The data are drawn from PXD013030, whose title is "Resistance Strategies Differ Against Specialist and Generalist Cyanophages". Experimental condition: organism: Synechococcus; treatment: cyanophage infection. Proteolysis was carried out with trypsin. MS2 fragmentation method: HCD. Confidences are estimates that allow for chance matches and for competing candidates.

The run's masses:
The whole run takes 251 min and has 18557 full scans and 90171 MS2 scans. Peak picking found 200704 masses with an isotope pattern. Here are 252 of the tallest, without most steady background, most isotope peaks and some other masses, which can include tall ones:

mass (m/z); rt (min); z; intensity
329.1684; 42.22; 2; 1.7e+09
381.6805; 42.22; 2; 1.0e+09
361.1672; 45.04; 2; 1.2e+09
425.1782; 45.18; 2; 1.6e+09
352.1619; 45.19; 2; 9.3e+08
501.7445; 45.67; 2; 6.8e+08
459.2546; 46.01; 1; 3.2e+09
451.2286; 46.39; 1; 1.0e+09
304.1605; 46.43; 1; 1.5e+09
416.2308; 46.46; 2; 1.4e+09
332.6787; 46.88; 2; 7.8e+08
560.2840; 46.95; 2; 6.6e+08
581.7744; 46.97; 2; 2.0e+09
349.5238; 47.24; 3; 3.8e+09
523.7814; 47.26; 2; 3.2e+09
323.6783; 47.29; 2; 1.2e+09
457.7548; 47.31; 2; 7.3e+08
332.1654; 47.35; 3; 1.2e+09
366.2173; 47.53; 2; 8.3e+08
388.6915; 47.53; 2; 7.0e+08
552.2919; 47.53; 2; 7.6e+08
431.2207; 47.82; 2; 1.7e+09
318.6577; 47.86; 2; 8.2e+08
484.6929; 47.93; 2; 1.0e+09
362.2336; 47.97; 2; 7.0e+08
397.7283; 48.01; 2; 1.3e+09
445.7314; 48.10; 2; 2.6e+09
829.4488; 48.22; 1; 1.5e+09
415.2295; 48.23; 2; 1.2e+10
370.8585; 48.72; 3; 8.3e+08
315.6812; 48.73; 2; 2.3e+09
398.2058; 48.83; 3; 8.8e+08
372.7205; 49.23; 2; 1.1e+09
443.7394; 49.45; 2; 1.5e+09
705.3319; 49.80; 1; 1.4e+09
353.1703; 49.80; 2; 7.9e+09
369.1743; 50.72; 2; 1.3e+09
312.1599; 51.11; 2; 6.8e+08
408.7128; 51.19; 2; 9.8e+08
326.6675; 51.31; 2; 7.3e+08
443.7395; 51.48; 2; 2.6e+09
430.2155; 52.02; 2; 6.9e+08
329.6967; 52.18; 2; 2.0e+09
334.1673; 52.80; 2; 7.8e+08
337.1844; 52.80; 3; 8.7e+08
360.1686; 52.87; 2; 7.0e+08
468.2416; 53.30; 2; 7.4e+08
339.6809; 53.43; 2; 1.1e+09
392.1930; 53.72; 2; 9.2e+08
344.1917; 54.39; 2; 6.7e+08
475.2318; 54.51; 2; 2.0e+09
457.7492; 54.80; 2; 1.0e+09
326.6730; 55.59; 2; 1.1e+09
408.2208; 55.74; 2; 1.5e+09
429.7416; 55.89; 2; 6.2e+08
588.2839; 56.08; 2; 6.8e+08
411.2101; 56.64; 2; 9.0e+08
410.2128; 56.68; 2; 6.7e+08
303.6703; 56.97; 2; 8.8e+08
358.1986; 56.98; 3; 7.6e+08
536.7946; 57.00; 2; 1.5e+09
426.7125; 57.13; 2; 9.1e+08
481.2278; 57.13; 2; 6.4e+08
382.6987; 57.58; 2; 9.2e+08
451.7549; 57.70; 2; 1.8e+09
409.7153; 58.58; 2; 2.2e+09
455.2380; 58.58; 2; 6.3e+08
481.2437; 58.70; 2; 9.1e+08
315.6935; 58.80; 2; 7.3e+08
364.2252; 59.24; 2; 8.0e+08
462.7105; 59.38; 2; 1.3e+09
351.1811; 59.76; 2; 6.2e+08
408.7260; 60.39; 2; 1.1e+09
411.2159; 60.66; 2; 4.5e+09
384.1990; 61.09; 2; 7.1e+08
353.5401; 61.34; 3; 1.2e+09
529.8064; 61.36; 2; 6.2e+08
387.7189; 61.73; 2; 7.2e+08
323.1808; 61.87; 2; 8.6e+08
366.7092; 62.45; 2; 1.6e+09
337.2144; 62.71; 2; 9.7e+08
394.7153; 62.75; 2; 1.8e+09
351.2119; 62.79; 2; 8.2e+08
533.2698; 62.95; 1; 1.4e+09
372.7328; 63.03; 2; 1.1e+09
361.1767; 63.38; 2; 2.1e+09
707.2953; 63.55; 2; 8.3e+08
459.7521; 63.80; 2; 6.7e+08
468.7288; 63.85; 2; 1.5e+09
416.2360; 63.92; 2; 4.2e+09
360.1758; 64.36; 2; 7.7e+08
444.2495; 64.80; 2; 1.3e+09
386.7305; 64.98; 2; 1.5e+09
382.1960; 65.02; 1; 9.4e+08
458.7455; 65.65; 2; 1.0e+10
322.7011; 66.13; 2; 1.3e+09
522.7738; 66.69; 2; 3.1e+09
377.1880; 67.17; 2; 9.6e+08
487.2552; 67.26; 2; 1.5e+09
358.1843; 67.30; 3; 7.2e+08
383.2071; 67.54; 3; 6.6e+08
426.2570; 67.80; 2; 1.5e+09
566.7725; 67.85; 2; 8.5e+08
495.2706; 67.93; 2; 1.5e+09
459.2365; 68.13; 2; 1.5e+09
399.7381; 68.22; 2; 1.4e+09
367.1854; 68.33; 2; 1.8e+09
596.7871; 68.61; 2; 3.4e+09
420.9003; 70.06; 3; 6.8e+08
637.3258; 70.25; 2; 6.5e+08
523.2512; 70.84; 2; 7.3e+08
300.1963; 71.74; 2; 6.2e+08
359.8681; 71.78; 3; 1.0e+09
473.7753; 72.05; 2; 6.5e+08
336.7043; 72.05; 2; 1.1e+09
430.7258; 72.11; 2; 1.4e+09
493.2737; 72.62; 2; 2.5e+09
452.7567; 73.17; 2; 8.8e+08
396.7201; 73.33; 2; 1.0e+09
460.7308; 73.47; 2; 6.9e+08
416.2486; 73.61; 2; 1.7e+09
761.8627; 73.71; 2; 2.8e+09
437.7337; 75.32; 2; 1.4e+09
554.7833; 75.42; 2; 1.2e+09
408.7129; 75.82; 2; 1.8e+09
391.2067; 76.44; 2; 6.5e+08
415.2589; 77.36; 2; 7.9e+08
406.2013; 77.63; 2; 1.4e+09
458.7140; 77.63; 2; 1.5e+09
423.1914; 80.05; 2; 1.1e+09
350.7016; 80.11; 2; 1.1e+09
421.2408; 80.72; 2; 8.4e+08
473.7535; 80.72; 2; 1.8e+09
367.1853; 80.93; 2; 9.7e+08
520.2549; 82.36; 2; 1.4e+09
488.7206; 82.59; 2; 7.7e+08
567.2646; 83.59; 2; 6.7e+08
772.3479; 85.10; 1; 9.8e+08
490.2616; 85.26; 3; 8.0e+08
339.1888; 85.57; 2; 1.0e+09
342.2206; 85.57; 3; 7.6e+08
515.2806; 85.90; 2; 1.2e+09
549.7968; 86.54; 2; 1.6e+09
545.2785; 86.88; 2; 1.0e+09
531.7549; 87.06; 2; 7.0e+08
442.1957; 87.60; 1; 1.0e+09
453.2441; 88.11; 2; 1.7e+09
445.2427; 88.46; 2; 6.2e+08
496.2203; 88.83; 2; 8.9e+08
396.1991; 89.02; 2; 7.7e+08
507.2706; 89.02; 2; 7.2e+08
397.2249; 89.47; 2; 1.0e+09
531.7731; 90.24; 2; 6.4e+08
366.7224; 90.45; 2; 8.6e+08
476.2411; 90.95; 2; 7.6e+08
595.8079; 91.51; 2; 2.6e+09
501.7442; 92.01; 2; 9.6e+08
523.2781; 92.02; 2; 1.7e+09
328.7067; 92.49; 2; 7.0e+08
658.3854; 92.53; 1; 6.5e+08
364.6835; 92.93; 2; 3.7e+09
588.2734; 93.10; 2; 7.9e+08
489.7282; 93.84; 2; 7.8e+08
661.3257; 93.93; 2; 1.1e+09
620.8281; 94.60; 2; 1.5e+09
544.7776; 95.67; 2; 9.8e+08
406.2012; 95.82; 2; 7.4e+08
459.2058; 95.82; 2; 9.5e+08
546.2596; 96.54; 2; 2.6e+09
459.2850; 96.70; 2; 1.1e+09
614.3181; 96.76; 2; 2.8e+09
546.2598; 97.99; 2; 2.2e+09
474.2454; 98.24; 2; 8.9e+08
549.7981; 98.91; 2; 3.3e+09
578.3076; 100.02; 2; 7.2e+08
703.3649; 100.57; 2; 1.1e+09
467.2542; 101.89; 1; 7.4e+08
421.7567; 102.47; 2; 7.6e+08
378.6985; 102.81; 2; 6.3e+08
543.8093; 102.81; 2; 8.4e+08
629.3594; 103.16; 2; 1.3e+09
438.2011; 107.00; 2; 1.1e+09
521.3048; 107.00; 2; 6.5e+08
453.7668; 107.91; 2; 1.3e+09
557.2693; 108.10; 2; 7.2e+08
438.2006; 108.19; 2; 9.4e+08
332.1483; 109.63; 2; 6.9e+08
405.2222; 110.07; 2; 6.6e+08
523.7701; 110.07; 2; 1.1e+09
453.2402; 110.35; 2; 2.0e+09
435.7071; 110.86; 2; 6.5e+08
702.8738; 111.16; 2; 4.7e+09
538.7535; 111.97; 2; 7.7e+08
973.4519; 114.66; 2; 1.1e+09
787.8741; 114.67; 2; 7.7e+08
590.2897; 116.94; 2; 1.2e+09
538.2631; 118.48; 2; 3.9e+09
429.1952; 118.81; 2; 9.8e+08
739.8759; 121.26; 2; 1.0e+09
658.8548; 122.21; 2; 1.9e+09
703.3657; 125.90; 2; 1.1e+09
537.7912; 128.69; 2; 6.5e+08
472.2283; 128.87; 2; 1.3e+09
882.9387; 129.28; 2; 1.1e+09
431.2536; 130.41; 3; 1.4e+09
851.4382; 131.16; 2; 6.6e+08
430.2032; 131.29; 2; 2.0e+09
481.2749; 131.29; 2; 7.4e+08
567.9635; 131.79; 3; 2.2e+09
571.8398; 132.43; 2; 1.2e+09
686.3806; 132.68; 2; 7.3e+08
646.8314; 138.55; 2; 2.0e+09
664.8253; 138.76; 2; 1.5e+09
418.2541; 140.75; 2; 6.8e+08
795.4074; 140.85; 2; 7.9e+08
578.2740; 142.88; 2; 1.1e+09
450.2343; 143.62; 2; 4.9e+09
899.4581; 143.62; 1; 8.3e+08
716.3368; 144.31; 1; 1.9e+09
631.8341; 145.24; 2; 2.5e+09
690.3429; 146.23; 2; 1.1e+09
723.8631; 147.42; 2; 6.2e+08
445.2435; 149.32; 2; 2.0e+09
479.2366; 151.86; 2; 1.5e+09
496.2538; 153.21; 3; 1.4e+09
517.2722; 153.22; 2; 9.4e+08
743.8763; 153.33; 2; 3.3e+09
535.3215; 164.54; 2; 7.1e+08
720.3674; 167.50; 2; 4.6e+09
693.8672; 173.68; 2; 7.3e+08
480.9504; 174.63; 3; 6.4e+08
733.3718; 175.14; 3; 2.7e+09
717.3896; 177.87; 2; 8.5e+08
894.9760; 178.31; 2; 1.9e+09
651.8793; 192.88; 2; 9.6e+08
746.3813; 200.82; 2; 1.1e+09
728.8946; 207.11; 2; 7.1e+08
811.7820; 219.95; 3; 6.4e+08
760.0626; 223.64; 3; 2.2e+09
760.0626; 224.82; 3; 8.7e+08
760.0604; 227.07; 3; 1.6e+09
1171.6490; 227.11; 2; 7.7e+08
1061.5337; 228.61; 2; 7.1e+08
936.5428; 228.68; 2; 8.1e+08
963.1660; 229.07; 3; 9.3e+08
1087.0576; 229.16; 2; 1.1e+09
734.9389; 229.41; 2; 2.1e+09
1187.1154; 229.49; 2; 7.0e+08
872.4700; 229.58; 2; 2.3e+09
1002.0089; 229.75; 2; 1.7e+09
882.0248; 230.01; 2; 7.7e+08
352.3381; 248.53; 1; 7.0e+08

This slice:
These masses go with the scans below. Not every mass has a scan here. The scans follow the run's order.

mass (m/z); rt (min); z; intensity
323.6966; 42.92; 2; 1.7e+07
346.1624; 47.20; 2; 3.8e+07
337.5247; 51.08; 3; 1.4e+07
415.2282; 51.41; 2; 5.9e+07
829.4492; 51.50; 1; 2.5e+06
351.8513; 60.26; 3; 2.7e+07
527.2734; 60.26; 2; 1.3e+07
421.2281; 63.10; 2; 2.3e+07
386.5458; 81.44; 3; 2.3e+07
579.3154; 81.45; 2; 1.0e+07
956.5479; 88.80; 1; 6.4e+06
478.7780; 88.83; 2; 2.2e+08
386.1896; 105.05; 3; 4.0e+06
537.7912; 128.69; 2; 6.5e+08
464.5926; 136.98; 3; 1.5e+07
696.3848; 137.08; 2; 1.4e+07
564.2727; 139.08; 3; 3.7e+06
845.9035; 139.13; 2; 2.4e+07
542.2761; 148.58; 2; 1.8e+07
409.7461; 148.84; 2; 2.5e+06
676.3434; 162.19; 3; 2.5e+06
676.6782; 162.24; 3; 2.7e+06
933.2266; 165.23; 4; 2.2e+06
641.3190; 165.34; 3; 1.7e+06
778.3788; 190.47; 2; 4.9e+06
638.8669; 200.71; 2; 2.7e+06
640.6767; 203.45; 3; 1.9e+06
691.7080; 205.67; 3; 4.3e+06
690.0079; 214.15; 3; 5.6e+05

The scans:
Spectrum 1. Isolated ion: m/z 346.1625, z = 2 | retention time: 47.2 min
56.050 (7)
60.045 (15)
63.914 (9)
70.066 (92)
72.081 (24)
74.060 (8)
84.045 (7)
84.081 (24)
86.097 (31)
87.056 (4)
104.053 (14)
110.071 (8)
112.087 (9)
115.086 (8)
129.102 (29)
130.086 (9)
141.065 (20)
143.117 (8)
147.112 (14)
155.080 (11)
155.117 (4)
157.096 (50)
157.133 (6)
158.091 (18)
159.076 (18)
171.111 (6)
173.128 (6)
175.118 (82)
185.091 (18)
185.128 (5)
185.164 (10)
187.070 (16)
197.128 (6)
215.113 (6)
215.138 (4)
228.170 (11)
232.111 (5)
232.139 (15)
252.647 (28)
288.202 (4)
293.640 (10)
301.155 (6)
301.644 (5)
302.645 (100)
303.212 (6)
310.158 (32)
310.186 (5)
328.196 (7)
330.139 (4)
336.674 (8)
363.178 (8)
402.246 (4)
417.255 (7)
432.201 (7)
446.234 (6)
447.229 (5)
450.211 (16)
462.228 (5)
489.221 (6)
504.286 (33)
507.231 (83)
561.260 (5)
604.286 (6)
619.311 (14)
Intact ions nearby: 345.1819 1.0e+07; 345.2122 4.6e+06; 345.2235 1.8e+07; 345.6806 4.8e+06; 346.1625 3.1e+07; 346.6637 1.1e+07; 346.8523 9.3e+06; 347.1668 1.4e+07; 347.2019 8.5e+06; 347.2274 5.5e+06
Peptide: SPGSGMR - 99%
Peak annotations:
* 302.645 = y6^2
* 70.066 = imm. P
* 507.231 = y5
* 175.118 = y1
* 157.096 = a2
* 158.091 = y1-NH3
* 185.091 = b2
* 450.211 = y4
* 60.045 = a1
* 104.053 = imm. M
* 155.080 = int PG
* 293.640 = y6-H2O^2
* 112.087 = imm. R-NH3
* 363.178 = y3
* 432.201 = y4-H2O
* 604.286 = y6
* 489.221 = y5-H2O

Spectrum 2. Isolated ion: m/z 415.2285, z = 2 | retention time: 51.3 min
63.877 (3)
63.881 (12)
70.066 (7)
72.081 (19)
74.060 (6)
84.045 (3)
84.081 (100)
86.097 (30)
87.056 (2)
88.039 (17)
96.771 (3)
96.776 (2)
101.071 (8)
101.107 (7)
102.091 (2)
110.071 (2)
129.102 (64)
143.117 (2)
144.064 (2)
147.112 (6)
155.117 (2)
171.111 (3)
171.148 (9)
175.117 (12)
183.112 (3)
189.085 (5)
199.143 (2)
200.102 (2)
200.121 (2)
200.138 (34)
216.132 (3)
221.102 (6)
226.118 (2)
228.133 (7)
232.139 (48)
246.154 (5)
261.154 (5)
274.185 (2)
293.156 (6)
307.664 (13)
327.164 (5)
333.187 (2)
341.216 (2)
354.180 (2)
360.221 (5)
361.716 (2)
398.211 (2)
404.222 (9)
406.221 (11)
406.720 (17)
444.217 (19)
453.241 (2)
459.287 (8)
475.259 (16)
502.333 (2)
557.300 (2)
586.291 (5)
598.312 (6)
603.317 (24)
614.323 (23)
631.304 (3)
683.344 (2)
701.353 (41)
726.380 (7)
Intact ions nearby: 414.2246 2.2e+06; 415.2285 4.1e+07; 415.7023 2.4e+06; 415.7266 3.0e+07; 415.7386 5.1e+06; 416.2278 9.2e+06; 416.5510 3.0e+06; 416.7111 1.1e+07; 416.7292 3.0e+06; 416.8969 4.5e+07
Peptide: KSGLPDGR - 99%
Peak annotations:
* 84.081 = imm. K-NH3
* 232.139 = y2
* 701.353 = y7
* 86.097 = imm. L/I
* 614.323 = y6
* 444.217 = y4
* 88.039 = imm. D
* 307.664 = y6^2
* 175.117 = y1
* 406.221 = precursor-H2O^2
* 70.066 = imm. P
* 101.107 = a1
* 598.312 = b6
* 216.132 = b2
* 557.300 = y5
* 683.344 = y7-H2O

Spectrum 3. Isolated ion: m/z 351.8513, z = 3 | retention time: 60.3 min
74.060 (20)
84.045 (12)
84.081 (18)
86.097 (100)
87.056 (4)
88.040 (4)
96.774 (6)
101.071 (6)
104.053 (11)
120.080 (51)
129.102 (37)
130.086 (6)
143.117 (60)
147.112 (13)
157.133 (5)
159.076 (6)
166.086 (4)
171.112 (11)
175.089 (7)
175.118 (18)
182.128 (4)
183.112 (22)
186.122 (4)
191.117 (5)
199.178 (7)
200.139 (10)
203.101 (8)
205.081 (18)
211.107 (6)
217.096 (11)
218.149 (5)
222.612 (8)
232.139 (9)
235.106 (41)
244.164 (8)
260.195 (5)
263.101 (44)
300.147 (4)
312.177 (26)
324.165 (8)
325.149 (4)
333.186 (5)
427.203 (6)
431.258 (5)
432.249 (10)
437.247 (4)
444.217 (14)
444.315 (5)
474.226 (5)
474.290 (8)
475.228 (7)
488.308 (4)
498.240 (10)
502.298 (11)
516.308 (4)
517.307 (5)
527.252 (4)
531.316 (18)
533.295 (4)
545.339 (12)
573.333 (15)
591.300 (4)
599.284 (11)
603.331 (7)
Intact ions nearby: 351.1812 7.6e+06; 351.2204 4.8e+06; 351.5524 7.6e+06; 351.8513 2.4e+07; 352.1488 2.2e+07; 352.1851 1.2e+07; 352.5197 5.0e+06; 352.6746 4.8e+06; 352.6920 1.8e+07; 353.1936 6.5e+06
Peptide: QVNLTADHR - 85%
Peak annotations:
* 86.097 = imm. L/I
* 312.177 = y2
* 74.060 = imm. T
* 175.118 = y1
* 84.045 = imm. Q-NH3
* 599.284 = y5
* 200.139 = a2
* 498.240 = y4
* 324.165 = b3-H2O
* 427.203 = y3
* 101.071 = a1
* 211.107 = b2-NH3
* 325.149 = b3-NH3
* 300.147 = y5^2
* 437.247 = b4-H2O
* 87.056 = imm. N
* 88.040 = imm. D

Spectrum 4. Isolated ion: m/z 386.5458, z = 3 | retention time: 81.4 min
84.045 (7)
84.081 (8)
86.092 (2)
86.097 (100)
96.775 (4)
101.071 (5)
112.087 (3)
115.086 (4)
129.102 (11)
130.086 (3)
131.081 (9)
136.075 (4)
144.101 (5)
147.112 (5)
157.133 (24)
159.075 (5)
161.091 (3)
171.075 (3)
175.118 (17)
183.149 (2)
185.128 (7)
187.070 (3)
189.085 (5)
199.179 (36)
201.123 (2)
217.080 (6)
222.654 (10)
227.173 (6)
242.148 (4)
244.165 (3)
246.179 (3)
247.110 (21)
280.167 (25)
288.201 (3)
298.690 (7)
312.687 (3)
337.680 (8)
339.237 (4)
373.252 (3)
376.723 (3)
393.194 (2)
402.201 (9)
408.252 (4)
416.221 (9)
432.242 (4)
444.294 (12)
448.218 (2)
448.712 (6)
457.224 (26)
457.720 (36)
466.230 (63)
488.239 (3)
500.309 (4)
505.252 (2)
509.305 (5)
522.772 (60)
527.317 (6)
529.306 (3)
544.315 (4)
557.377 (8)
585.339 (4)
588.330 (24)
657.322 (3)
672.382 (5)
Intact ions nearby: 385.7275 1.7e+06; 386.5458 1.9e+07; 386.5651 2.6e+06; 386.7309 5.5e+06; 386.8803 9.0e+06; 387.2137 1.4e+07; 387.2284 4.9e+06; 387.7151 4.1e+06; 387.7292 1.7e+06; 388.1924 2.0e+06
Peptide: LLQEDDRIR - 99%
Peak annotations:
* 86.097 = imm. L/I
* 466.230 = y7^2
* 522.772 = y8^2
* 199.179 = a2
* 457.720 = y7-NH3^2
* 457.224 = y7-H2O^2
* 280.167 = y4^2
* 175.118 = y1
* 222.654 = y3^2
* 402.201 = y6^2
* 337.680 = y5^2
* 84.045 = imm. E-H2O
* 227.173 = b2
* 101.071 = imm. Q
* 242.148 = int LQ
* 657.322 = y5-NH3
* 288.201 = y2
* 112.087 = imm. R-NH3
* 393.194 = y6-H2O^2

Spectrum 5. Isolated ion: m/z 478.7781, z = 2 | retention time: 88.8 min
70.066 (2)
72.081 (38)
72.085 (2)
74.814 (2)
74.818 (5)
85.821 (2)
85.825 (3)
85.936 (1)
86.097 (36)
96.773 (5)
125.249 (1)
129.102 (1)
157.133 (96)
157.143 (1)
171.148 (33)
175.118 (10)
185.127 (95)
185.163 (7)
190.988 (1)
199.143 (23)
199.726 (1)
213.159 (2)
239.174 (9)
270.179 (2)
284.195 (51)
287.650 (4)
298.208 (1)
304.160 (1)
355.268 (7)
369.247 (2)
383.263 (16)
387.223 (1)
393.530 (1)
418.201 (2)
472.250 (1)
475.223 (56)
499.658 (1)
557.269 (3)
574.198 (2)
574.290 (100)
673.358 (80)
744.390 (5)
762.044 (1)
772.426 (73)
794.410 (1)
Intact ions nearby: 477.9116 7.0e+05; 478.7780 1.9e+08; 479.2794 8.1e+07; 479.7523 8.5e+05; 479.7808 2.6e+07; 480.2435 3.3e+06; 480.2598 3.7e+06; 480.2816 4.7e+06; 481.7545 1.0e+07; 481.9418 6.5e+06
Peptide: AIVVVGNER - 99%
Peak annotations:
* 574.290 = y5
* 157.133 = a2
* 185.127 = b2
* 673.358 = y6
* 772.426 = y7
* 475.223 = y4
* 284.195 = b3
* 72.081 = imm. V
* 86.097 = imm. L/I
* 171.148 = int VV-CO
* 199.143 = int VV
* 383.263 = b4
* 175.118 = y1
* 185.163 = int IV-CO
* 355.268 = a4
* 287.650 = y5^2
* 557.269 = y5-NH3
* 213.159 = int IV
* 418.201 = y3
* 298.208 = int VVV
* 304.160 = y2

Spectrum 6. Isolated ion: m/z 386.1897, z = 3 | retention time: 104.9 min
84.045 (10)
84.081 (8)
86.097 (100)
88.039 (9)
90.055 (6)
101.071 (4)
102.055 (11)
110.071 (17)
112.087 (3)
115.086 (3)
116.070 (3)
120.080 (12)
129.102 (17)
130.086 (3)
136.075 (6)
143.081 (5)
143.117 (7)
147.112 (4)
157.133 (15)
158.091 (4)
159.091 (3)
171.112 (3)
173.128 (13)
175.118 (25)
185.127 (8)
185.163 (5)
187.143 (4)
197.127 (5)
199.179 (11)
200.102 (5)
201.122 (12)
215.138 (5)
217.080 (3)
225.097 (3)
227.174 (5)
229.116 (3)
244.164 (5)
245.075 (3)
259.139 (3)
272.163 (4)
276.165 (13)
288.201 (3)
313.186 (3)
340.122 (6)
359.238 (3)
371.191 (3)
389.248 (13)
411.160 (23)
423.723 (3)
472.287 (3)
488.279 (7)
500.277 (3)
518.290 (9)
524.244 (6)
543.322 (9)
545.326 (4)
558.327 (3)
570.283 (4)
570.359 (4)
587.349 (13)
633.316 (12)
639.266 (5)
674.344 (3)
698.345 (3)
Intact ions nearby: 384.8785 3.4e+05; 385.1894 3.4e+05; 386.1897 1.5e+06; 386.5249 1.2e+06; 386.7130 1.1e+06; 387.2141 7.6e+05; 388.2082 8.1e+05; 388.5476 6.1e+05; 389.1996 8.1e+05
Peptide: HSDALDELTR - 99%
Peak annotations:
* 86.097 = imm. L/I
* 175.118 = y1
* 411.160 = b4
* 110.071 = imm. H
* 157.133 = int AL-CO
* 389.248 = y3
* 276.165 = y2
* 633.316 = y5
* 201.122 = int LD-CO
* 102.055 = imm. E
* 84.045 = imm. E-H2O
* 518.290 = y4
* 88.039 = imm. D
* 185.127 = int AL
* 340.122 = b3
* 524.244 = b5
* 197.127 = int LT-H2O
* 639.266 = b6
* 215.138 = int LT
* 187.143 = int LT-CO
* 158.091 = y1-NH3
* 245.075 = int DE
* 112.087 = imm. R-NH3
* 225.097 = b2
* 500.277 = y4-H2O
* 217.080 = int DE-CO
* 259.139 = y2-NH3
* 229.116 = int LD

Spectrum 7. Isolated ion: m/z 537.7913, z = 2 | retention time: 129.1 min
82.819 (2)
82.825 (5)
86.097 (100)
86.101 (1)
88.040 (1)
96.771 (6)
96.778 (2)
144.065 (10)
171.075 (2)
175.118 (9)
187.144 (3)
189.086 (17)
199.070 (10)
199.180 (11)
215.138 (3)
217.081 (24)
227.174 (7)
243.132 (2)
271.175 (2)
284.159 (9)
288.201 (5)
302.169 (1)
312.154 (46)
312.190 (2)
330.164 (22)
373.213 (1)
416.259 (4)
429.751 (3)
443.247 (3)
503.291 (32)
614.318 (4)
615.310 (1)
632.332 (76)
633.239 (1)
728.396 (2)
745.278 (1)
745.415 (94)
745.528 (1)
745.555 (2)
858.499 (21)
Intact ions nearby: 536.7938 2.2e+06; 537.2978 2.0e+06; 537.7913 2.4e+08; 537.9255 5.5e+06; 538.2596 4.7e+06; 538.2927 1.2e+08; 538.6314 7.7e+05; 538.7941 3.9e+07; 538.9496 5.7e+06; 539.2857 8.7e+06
Peptide: SELIEEARK - 80%
Peak annotations:
* 86.097 = imm. L/I
* 745.415 = y6
* 632.332 = y5
* 312.154 = b3-H2O
* 503.291 = y4
* 217.081 = b2
* 330.164 = b3
* 858.499 = y7
* 189.086 = a2
* 199.180 = int LI-CO
* 199.070 = b2-H2O
* 227.174 = int LI
* 614.318 = y5-H2O
* 443.247 = b4
* 215.138 = int EL-CO
* 429.751 = y7^2
* 243.132 = int EL
* 728.396 = y6-NH3
* 302.169 = a3
* 615.310 = y5-NH3
* 373.213 = y6^2

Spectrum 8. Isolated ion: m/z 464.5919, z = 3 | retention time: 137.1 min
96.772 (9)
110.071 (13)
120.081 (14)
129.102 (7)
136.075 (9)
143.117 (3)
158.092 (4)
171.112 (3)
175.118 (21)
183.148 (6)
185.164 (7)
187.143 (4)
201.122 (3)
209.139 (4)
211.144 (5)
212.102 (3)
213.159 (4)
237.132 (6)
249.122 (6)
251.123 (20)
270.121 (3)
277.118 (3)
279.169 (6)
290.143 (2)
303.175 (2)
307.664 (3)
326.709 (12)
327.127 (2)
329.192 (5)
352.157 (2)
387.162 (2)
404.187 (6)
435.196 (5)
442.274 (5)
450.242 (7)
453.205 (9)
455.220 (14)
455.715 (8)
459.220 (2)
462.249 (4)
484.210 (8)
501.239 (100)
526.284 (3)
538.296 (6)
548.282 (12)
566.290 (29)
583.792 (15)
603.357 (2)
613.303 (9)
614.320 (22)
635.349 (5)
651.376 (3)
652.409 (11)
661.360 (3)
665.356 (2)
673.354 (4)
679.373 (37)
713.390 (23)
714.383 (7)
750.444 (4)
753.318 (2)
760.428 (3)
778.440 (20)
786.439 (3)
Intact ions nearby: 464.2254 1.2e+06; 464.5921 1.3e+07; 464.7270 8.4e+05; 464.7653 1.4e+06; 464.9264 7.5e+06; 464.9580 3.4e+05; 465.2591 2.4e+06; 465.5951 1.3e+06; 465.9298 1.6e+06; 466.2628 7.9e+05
Peptide: HVDTLIVIPNDR - 99%
Peak annotations:
* 501.239 = y4
* 679.373 = b6
* 566.290 = b5
* 713.390 = y6
* 614.320 = y5
* 175.118 = y1
* 778.440 = b7
* 251.123 = y4^2
* 110.071 = imm. H
* 548.282 = b5-H2O
* 453.205 = b4
* 484.210 = y4-NH3
* 185.164 = int IV-CO
* 183.148 = int IP-CO
* 404.187 = y3
* 237.132 = b2
* 538.296 = a5
* 211.144 = int IP
* 435.196 = b4-H2O
* 209.139 = a2
* 213.159 = int IV
* 750.444 = a7
* 158.092 = y1-NH3
* 661.360 = b6-H2O
* 212.102 = int PN
* 307.664 = y5^2
* 760.428 = b7-H2O
* 651.376 = a6
* 290.143 = y2
* 387.162 = y3-NH3
* 352.157 = b3
* 327.127 = int PND

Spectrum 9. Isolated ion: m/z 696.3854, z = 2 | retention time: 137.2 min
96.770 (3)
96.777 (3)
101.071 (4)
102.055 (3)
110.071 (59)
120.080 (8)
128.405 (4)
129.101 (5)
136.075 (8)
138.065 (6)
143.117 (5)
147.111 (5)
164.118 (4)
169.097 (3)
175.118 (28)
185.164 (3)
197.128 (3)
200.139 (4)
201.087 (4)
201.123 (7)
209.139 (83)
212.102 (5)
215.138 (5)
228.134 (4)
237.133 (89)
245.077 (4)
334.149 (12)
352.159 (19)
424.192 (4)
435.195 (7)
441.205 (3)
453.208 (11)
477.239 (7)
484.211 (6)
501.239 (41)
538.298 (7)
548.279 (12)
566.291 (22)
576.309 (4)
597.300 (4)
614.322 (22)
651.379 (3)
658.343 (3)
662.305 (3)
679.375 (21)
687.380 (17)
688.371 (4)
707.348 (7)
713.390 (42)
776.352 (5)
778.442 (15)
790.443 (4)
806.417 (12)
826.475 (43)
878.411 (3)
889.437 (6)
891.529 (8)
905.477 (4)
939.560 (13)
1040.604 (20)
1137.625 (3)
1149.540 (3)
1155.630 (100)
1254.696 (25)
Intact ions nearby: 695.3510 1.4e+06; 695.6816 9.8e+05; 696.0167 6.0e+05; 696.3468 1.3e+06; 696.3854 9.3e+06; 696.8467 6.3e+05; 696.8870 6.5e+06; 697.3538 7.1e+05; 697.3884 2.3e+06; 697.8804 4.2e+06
The same neutral mass as scan 8, in a different charge state and at about the same time. Recurring here: scan 8's b4, b5, b6, b7, y1, y4, y5 and y6.
Peptide: HVDTLIVIPNDR - 99%
Peak annotations:
* 1155.630 = y10
* 237.133 = b2
* 209.139 = a2
* 110.071 = imm. H
* 826.475 = y7
* 713.390 = y6
* 501.239 = y4
* 175.118 = y1
* 1254.696 = y11
* 566.291 = b5
* 614.322 = y5
* 679.375 = b6
* 1040.604 = y9
* 352.159 = b3
* 687.380 = precursor-H2O^2
* 778.442 = b7
* 939.560 = y8
* 548.279 = b5-H2O
* 334.149 = b3-H2O
* 453.208 = b4
* 891.529 = b8
* 435.195 = b4-H2O
* 538.298 = a5
* 484.211 = y4-NH3
* 215.138 = int TL
* 212.102 = int PN
* 597.300 = y5-NH3
* 651.379 = a6
* 1137.625 = y10-H2O
* 197.128 = int TL-H2O

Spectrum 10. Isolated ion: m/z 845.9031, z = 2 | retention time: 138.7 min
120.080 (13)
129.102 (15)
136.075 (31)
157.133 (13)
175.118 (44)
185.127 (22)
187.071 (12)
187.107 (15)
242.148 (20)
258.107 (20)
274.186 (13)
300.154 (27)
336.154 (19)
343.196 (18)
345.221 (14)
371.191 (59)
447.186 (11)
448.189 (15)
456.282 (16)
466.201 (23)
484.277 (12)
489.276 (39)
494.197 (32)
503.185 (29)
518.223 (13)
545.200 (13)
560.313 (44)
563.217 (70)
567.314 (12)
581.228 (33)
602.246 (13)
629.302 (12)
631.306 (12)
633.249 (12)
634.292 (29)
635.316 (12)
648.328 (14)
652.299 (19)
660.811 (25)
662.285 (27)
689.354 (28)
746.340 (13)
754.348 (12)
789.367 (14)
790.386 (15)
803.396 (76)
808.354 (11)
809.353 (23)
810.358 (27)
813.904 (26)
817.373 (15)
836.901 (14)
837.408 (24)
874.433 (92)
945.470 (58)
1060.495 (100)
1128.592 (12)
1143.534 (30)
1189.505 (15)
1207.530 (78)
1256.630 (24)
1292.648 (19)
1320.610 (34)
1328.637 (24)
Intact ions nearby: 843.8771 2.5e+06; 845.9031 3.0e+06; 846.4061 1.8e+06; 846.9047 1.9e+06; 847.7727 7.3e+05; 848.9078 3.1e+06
Peptide: LAGELM[+15.9949]DAANEAGSAVR - 99%
Peak annotations:
* 1060.495 = y11
* 874.433 = y9
* 1207.530 = y12
* 803.396 = y8
* 371.191 = b4
* 945.470 = y10
* 560.313 = y6
* 175.118 = y1
* 489.276 = y5
* 1320.610 = y13
* 1143.534 = y12-CH4SO
* 689.354 = y7
* 300.154 = int GEL
* 813.904 = precursor-CH4SO^2
* 660.811 = y13^2
* 837.408 = precursor-H2O^2+i
* 185.127 = b2
* 258.107 = int AGE
* 242.148 = b3
* 652.299 = y13-NH3^2
* 343.196 = a4
* 456.282 = a5
* 817.373 = b8
* 345.221 = y3
* 836.901 = precursor-H2O^2
* 789.367 = y16^2
* 157.133 = a2
* 746.340 = b7
* 274.186 = y2
* 484.277 = b5
* 567.314 = b6-CH4SO
* 187.071 = int GE
* 631.306 = b6
* 447.186 = int GELM[+15.9949]

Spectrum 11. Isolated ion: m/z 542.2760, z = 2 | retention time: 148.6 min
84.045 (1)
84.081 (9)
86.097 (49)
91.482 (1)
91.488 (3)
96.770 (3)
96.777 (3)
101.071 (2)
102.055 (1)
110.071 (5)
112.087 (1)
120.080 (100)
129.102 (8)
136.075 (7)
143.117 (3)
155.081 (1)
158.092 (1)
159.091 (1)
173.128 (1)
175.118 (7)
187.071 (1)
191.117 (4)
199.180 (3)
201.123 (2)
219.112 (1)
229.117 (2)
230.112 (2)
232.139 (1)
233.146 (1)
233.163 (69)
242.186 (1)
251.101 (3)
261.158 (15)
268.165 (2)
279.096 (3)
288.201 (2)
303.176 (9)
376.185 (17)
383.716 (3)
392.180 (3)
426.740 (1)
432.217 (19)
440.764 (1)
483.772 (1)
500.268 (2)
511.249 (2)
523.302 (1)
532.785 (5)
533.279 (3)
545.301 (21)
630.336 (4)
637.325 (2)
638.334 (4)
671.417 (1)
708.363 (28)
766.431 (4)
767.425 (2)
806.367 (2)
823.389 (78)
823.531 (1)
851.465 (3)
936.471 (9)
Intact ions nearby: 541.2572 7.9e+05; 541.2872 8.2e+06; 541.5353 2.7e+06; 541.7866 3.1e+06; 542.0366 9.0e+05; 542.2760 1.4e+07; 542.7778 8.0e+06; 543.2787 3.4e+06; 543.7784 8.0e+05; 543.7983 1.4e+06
Peptide: no confident match

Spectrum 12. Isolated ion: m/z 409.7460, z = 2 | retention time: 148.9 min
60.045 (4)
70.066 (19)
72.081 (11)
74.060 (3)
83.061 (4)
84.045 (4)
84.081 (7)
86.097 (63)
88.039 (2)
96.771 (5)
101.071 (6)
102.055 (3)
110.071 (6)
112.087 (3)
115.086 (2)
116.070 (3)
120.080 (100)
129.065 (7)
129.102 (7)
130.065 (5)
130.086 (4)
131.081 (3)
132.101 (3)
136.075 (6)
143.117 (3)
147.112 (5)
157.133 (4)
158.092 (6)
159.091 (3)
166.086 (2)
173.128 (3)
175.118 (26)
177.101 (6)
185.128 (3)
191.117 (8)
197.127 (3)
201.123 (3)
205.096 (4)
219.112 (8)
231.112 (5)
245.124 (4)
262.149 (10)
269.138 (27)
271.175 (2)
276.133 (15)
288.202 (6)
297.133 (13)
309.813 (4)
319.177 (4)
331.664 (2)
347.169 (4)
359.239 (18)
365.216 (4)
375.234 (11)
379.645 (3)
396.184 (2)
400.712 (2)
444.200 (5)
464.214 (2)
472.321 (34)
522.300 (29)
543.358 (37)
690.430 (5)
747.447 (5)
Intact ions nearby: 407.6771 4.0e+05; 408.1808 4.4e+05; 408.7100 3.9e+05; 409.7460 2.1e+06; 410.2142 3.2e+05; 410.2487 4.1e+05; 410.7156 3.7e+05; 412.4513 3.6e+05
Peptide: AGFALALR - 50% / AGFALAIR - 50%
Peak annotations, assuming the first:
* 120.080 = imm. F
* 86.097 = imm. L/I
* 543.358 = y5
* 472.321 = y4
* 175.118 = y1
* 359.239 = y3
* 276.133 = b3
* 219.112 = int FA
* 191.117 = int FA-CO
* 129.065 = b2
* 101.071 = a2
* 177.101 = int GF-CO
* 288.202 = y2
* 158.092 = y1-NH3
* 747.447 = y7
* 690.430 = y6
* 157.133 = int AL-CO
* 205.096 = int GF
* 319.177 = a4
* 347.169 = b4
* 185.128 = int AL
* 112.087 = imm. R-NH3
* 271.175 = y2-NH3

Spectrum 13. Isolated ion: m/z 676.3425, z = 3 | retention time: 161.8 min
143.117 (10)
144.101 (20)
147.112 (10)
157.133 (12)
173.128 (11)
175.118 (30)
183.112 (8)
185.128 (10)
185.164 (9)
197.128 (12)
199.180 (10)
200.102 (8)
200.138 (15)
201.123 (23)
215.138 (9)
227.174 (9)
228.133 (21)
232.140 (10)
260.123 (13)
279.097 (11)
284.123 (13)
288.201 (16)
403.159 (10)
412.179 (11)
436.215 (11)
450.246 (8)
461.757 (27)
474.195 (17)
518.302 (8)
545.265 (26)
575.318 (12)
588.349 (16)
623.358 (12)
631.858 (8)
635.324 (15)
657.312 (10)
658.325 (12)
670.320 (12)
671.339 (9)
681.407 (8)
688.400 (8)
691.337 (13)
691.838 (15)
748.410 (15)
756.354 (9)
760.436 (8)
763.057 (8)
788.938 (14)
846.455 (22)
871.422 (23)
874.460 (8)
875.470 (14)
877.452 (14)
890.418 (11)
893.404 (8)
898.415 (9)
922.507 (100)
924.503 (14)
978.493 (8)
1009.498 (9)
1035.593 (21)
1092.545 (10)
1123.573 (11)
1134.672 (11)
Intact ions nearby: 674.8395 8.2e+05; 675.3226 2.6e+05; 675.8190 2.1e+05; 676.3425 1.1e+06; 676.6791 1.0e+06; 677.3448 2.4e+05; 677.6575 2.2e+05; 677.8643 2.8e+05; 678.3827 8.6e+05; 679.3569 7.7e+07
Peptide: GDYN[+0.9840]GGTVQVIPHITGEIR - 90%
Peak annotations:
* 922.507 = y8
* 175.118 = y1
* 461.757 = y8^2
* 846.455 = y16^2
* 1035.593 = y9
* 288.201 = y2
* 788.938 = y15^2
* 623.358 = y11-NH3^2
* 575.318 = y5
* 670.320 = b13^2
* 1134.672 = y10
* 688.400 = y6
* 518.302 = y9^2
* 760.436 = y14^2
* 631.858 = y11^2
* 681.407 = y12^2

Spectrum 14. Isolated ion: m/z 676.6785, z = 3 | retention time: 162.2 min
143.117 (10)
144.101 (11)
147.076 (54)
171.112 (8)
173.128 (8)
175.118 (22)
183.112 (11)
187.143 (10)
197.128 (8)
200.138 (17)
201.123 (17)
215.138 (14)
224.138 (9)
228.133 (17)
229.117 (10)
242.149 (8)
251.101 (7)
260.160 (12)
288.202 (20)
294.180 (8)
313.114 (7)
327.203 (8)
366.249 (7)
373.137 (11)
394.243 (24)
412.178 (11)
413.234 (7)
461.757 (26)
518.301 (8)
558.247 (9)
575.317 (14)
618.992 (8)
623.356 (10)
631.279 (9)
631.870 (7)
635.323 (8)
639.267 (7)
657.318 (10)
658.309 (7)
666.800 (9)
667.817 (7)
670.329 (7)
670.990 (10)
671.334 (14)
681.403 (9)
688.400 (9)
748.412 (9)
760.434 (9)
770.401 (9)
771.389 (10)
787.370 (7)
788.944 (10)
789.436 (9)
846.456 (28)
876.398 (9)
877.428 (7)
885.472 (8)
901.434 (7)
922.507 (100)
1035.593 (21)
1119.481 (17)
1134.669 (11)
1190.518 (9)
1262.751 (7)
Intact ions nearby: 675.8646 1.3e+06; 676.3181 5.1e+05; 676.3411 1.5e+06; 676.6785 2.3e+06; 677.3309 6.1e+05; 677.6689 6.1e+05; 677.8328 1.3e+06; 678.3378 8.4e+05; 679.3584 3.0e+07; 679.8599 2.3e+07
Peptide: GDYN[+0.9840]GGTVQVIPHITGEIR at M+1 - 90%
Peak annotations:
* 922.507 = y8
* 846.456 = y16^2
* 461.757 = y8^2
* 175.118 = y1
* 1035.593 = y9
* 288.202 = y2
* 575.317 = y5
* 1134.669 = y10
* 623.356 = y11-NH3^2
* 788.944 = y15^2
* 681.403 = y12^2
* 688.400 = y6
* 760.434 = y14^2
* 618.992 = y17^3
* 518.301 = y9^2
* 327.203 = int VQV
* 670.329 = b13^2
* 631.870 = y11^2
* 413.234 = y7^2

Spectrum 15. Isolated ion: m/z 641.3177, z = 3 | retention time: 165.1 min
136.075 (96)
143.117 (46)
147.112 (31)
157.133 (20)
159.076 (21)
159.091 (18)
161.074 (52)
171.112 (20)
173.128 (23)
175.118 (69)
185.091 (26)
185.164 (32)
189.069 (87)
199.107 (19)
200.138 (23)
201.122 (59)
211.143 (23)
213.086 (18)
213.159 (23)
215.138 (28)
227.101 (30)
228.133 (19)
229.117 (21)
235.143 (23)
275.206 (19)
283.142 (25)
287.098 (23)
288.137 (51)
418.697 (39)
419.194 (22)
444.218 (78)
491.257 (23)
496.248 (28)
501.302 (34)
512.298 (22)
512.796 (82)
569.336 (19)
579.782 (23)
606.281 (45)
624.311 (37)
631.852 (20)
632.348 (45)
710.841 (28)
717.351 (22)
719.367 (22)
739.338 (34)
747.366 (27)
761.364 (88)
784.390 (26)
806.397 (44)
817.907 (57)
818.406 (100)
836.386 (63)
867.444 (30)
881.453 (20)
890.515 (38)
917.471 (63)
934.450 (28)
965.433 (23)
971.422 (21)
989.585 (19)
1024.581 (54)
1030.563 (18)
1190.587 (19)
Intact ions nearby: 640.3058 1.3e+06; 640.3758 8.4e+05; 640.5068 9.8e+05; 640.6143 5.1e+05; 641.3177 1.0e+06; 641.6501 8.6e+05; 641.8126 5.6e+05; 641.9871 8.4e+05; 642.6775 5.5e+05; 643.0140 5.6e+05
Peptide: GMVLTTEC[+57.0215]IVADMPEKK - 99%
Peak annotations:
* 818.406 = y7
* 761.364 = y13^2
* 189.069 = b2
* 917.471 = y8
* 817.907 = y14^2
* 161.074 = a2
* 288.137 = b3
* 632.348 = y5
* 501.302 = y4
* 147.112 = y1
* 867.444 = y15^2
* 710.841 = y12^2
* 747.366 = y6
* 1190.587 = y10
* 275.206 = y2
* 1030.563 = y9

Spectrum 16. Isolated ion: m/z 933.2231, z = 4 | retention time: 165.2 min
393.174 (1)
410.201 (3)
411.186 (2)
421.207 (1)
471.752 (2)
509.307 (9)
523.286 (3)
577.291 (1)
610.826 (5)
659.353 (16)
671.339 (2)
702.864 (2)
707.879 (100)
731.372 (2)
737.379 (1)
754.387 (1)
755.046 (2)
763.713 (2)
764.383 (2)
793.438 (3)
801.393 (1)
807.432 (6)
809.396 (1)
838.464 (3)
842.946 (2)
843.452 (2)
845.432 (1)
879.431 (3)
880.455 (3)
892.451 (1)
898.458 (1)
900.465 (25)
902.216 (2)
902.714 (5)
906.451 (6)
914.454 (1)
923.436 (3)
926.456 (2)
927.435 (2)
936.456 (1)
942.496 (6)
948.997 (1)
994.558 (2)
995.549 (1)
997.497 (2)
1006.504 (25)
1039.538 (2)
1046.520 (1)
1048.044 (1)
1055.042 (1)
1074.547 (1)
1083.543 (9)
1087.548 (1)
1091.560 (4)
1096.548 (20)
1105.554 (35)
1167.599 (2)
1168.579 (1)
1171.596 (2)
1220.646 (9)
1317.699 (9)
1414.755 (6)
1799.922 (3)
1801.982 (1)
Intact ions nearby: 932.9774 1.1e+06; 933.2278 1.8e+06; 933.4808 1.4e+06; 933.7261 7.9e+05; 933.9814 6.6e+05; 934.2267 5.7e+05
Peptide: DSERPEIVLQHMLIADPDPTPPPENVSLEPPAPK at M+1 - 40% / DSERPEIVLQHMLIADPDPTPPPEN[+0.9840]VSLEPPAPK - 10%
Peak annotations, assuming the first:
* 509.307 = y5
* 838.464 = y8
* 1167.599 = b10
* 926.456 = b8
* 1039.538 = b9
* 898.458 = a8

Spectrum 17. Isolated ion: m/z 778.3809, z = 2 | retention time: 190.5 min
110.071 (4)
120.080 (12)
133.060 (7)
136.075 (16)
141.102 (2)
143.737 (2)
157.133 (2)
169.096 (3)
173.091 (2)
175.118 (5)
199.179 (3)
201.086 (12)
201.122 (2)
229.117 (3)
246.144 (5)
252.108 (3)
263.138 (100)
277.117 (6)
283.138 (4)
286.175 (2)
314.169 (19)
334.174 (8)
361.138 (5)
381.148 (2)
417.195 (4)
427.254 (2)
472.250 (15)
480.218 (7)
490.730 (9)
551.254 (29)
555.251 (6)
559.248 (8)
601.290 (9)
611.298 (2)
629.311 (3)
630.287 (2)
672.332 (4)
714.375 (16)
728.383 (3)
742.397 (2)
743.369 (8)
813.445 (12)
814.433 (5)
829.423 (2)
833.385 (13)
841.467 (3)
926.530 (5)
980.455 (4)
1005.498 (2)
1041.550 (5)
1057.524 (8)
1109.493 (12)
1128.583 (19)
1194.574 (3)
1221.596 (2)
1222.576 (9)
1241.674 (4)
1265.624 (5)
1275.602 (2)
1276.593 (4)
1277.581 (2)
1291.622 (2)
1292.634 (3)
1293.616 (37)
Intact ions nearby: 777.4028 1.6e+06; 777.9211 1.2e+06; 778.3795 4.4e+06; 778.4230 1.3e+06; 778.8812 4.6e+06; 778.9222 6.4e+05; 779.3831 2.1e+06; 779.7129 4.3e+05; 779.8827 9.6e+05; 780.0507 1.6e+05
Peptide: HNEVAPGQFEIAPF - 99%
Peak annotations:
* 263.138 = y2
* 1293.616 = b12
* 551.254 = b5
* 314.169 = int EIA
* 833.385 = b8
* 1109.493 = b10
* 120.080 = imm. F
* 490.730 = b9^2
* 1222.576 = b11
* 559.248 = int PGQFE
* 334.174 = y3
* 480.218 = b4
* 277.117 = int FE
* 555.251 = b10^2
* 1265.624 = a12
* 283.138 = int PGQ
* 1276.593 = b12-NH3
* 672.332 = int PGQFEI
* 110.071 = imm. H
* 980.455 = b9
* 417.195 = b8^2
* 252.108 = b2
* 169.096 = int AP
* 229.117 = int EV
* 201.122 = int EV-CO
* 381.148 = b3
* 1275.602 = b12-H2O
* 141.102 = int AP-CO
* 1005.498 = y9

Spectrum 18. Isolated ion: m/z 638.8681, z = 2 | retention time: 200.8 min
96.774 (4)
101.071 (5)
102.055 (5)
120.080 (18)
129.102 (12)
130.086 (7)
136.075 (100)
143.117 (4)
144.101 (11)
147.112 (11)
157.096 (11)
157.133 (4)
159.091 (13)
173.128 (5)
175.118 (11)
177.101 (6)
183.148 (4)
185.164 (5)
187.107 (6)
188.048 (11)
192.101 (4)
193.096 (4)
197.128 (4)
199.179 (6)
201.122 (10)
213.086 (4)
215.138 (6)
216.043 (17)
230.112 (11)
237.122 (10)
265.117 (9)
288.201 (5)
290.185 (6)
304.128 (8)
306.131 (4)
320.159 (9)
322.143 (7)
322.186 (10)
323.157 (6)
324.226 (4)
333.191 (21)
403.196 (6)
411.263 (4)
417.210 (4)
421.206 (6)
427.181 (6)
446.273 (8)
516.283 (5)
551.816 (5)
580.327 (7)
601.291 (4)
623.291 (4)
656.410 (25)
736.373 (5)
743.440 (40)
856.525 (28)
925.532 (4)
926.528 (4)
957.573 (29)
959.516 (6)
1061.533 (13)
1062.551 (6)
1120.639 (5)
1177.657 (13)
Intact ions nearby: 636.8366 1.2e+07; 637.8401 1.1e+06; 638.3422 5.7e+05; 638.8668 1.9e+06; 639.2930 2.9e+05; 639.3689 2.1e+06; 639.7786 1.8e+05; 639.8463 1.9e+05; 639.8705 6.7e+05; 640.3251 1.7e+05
Peptide: VGYTLSPLLWK - 99%
Peak annotations:
* 136.075 = imm. Y
* 743.440 = y6
* 957.573 = y8
* 856.525 = y7
* 656.410 = y5
* 333.191 = y2
* 159.091 = imm. W
* 1177.657 = y10
* 129.102 = a2
* 147.112 = y1
* 157.096 = b2
* 201.122 = int LS
* 237.122 = int YT-CO
* 320.159 = b3
* 265.117 = int YT
* 446.273 = y3
* 580.327 = y10-H2O^2
* 130.086 = y1-NH3
* 215.138 = int TL
* 421.206 = b4
* 403.196 = b4-H2O
* 173.128 = int LS-CO
* 551.816 = y9-H2O^2
* 516.283 = b5-H2O
* 1120.639 = y9
* 926.528 = b9-H2O
* 324.226 = int PLL
* 197.128 = int TL-H2O

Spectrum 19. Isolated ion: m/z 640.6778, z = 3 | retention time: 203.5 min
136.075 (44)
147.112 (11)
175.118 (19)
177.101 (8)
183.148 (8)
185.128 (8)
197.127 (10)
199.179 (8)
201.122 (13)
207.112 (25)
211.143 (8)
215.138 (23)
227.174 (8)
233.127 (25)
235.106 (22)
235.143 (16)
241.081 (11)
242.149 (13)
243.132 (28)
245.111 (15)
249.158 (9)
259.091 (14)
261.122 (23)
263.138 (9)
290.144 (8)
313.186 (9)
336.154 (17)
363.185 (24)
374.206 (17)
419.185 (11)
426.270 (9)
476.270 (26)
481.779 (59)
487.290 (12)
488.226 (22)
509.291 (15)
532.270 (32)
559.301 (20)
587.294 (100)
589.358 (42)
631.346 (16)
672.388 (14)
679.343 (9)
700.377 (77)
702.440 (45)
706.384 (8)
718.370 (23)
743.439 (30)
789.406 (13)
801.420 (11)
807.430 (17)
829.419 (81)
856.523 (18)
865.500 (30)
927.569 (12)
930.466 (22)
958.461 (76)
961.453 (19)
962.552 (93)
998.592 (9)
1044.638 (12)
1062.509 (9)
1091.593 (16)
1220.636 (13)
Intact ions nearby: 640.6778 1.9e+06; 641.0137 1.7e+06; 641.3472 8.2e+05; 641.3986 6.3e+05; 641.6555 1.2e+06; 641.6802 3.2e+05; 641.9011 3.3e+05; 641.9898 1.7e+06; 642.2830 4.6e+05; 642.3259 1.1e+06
Peptide: RMEAVLEEPYILLTDK - 99%
Peak annotations:
* 587.294 = b5
* 962.552 = y8
* 829.419 = b7
* 700.377 = b6
* 958.461 = b8
* 481.779 = y8^2
* 702.440 = y6
* 136.075 = imm. Y
* 589.358 = y5
* 865.500 = y7
* 243.132 = int LE
* 476.270 = y4
* 233.127 = int PY-CO
* 363.185 = y3
* 215.138 = int LT
* 261.122 = int PY
* 930.466 = a8
* 488.226 = b4
* 559.301 = a5
* 374.206 = int PYI
* 1091.593 = y9
* 245.111 = y2-NH3
* 259.091 = int EE
* 1220.636 = y10
* 487.290 = int PYIL
* 801.420 = a7
* 241.081 = int EE-H2O
* 147.112 = y1
* 197.127 = int LT-H2O
* 227.174 = int IL
* 199.179 = int IL-CO

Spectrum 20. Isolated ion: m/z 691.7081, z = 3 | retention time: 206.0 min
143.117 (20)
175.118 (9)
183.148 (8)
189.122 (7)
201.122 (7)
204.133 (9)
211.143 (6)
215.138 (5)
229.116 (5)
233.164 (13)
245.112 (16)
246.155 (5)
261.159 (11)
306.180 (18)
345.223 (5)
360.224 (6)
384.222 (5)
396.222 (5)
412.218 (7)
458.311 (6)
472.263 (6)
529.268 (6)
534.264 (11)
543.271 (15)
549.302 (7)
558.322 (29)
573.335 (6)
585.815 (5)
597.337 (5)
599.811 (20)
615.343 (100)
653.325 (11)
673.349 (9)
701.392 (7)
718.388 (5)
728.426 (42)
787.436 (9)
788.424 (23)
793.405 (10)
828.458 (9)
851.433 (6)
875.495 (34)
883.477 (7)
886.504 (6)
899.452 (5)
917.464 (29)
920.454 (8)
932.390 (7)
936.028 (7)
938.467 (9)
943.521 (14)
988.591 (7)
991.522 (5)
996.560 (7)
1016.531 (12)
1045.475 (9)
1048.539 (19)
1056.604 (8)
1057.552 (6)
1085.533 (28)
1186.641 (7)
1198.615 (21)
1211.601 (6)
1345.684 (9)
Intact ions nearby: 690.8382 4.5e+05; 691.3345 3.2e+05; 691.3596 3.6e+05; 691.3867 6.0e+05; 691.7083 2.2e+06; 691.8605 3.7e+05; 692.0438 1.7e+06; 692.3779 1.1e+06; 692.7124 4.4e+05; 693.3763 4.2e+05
Peptide: SDPNRPIASFLFLGPTGVGK - 85% / SDPNRPIASFIFLGPTGVGK - 15%
Peak annotations, assuming the first:
* 615.343 = y7
* 728.426 = y8
* 875.495 = y9
* 558.322 = y6
* 1085.533 = b10
* 1198.615 = b11
* 599.811 = b11^2
* 543.271 = b10^2
* 233.164 = int FL-CO
* 534.264 = b10-H2O^2
* 261.159 = int FL
* 1345.684 = b12
* 938.467 = b9
* 673.349 = b12^2
* 204.133 = y2
* 920.454 = b9-H2O
* 183.148 = int PI-CO
* 936.028 = y18^2
* 412.218 = int PTGVG
* 211.143 = int PI
* 360.224 = y4
* 851.433 = b8
* 597.337 = y7-H2O

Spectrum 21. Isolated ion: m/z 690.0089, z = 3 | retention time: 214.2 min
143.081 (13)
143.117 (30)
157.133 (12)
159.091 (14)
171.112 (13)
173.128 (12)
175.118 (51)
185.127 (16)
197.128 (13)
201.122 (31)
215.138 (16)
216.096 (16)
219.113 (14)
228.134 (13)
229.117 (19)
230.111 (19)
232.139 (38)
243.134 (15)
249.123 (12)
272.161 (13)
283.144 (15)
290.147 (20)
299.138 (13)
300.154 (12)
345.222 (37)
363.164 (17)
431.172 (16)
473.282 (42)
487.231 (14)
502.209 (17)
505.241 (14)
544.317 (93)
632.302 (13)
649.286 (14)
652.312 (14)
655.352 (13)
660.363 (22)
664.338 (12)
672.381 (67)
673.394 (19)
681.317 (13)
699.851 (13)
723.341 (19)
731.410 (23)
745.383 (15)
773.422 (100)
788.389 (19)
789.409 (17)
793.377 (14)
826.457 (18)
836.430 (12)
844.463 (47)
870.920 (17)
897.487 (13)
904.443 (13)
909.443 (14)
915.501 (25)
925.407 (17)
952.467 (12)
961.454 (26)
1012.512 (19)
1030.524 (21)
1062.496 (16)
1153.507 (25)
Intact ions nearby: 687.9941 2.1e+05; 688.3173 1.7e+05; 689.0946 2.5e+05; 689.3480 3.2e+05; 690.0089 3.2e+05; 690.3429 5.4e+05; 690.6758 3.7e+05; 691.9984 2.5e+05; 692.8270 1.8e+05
Peptide: AAFSQFASDLDAATQAQLGR - 99%
Peak annotations:
* 773.422 = y7
* 544.317 = y5
* 672.381 = y6
* 175.118 = y1
* 844.463 = y8
* 473.282 = y4
* 232.139 = y2
* 345.222 = y3
* 201.122 = int DL-CO
* 143.117 = int LG-CO
* 1153.507 = b11
* 915.501 = y9
* 1030.524 = y10
* 290.147 = b3
* 1012.512 = y10-H2O
* 230.111 = int TQ
* 229.117 = int DL
* 723.341 = b7
* 826.457 = y8-H2O
* 925.407 = b9
* 363.164 = int FSQ
* 216.096 = int SQ
* 652.312 = b6
* 505.241 = b5
* 219.113 = int AF
* 487.231 = b5-H2O
* 655.352 = y6-NH3
* 171.112 = int LG
* 143.081 = b2
* 897.487 = y9-H2O
* 699.851 = y14-H2O^2
* 300.154 = int LDA
* 664.338 = y13-H2O^2

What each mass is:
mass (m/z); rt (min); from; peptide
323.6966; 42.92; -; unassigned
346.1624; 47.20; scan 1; SPGSGMR
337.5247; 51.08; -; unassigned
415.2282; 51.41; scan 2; KSGLPDGR
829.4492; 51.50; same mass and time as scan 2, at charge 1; KSGLPDGR
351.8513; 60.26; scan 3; QVNLTADHR
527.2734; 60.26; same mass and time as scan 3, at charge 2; QVNLTADHR
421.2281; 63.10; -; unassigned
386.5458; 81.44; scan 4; LLQEDDRIR
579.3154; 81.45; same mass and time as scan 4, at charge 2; LLQEDDRIR
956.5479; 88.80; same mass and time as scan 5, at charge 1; AIVVVGNER
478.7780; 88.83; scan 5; AIVVVGNER
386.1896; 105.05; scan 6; HSDALDELTR
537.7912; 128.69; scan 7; SELIEEARK (uncertain)
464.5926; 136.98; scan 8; HVDTLIVIPNDR
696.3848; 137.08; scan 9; HVDTLIVIPNDR
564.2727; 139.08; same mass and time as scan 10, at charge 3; LAGELM[+15.9949]DAANEAGSAVR
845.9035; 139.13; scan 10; LAGELM[+15.9949]DAANEAGSAVR
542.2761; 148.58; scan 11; unassigned
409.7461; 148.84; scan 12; AGFALALR (I or L uncertain)
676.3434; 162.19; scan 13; GDYN[+0.9840]GGTVQVIPHITGEIR
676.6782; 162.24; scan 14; GDYN[+0.9840]GGTVQVIPHITGEIR at M+1
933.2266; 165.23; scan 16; DSERPEIVLQHMLIADPDPTPPPENVSLEPPAPK at M+1 (only a guess)
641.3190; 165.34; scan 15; GMVLTTEC[+57.0215]IVADMPEKK
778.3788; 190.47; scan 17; HNEVAPGQFEIAPF
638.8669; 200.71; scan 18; VGYTLSPLLWK
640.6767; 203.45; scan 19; RMEAVLEEPYILLTDK
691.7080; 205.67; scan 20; SDPNRPIASFLFLGPTGVGK
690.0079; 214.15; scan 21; AAFSQFASDLDAATQAQLGR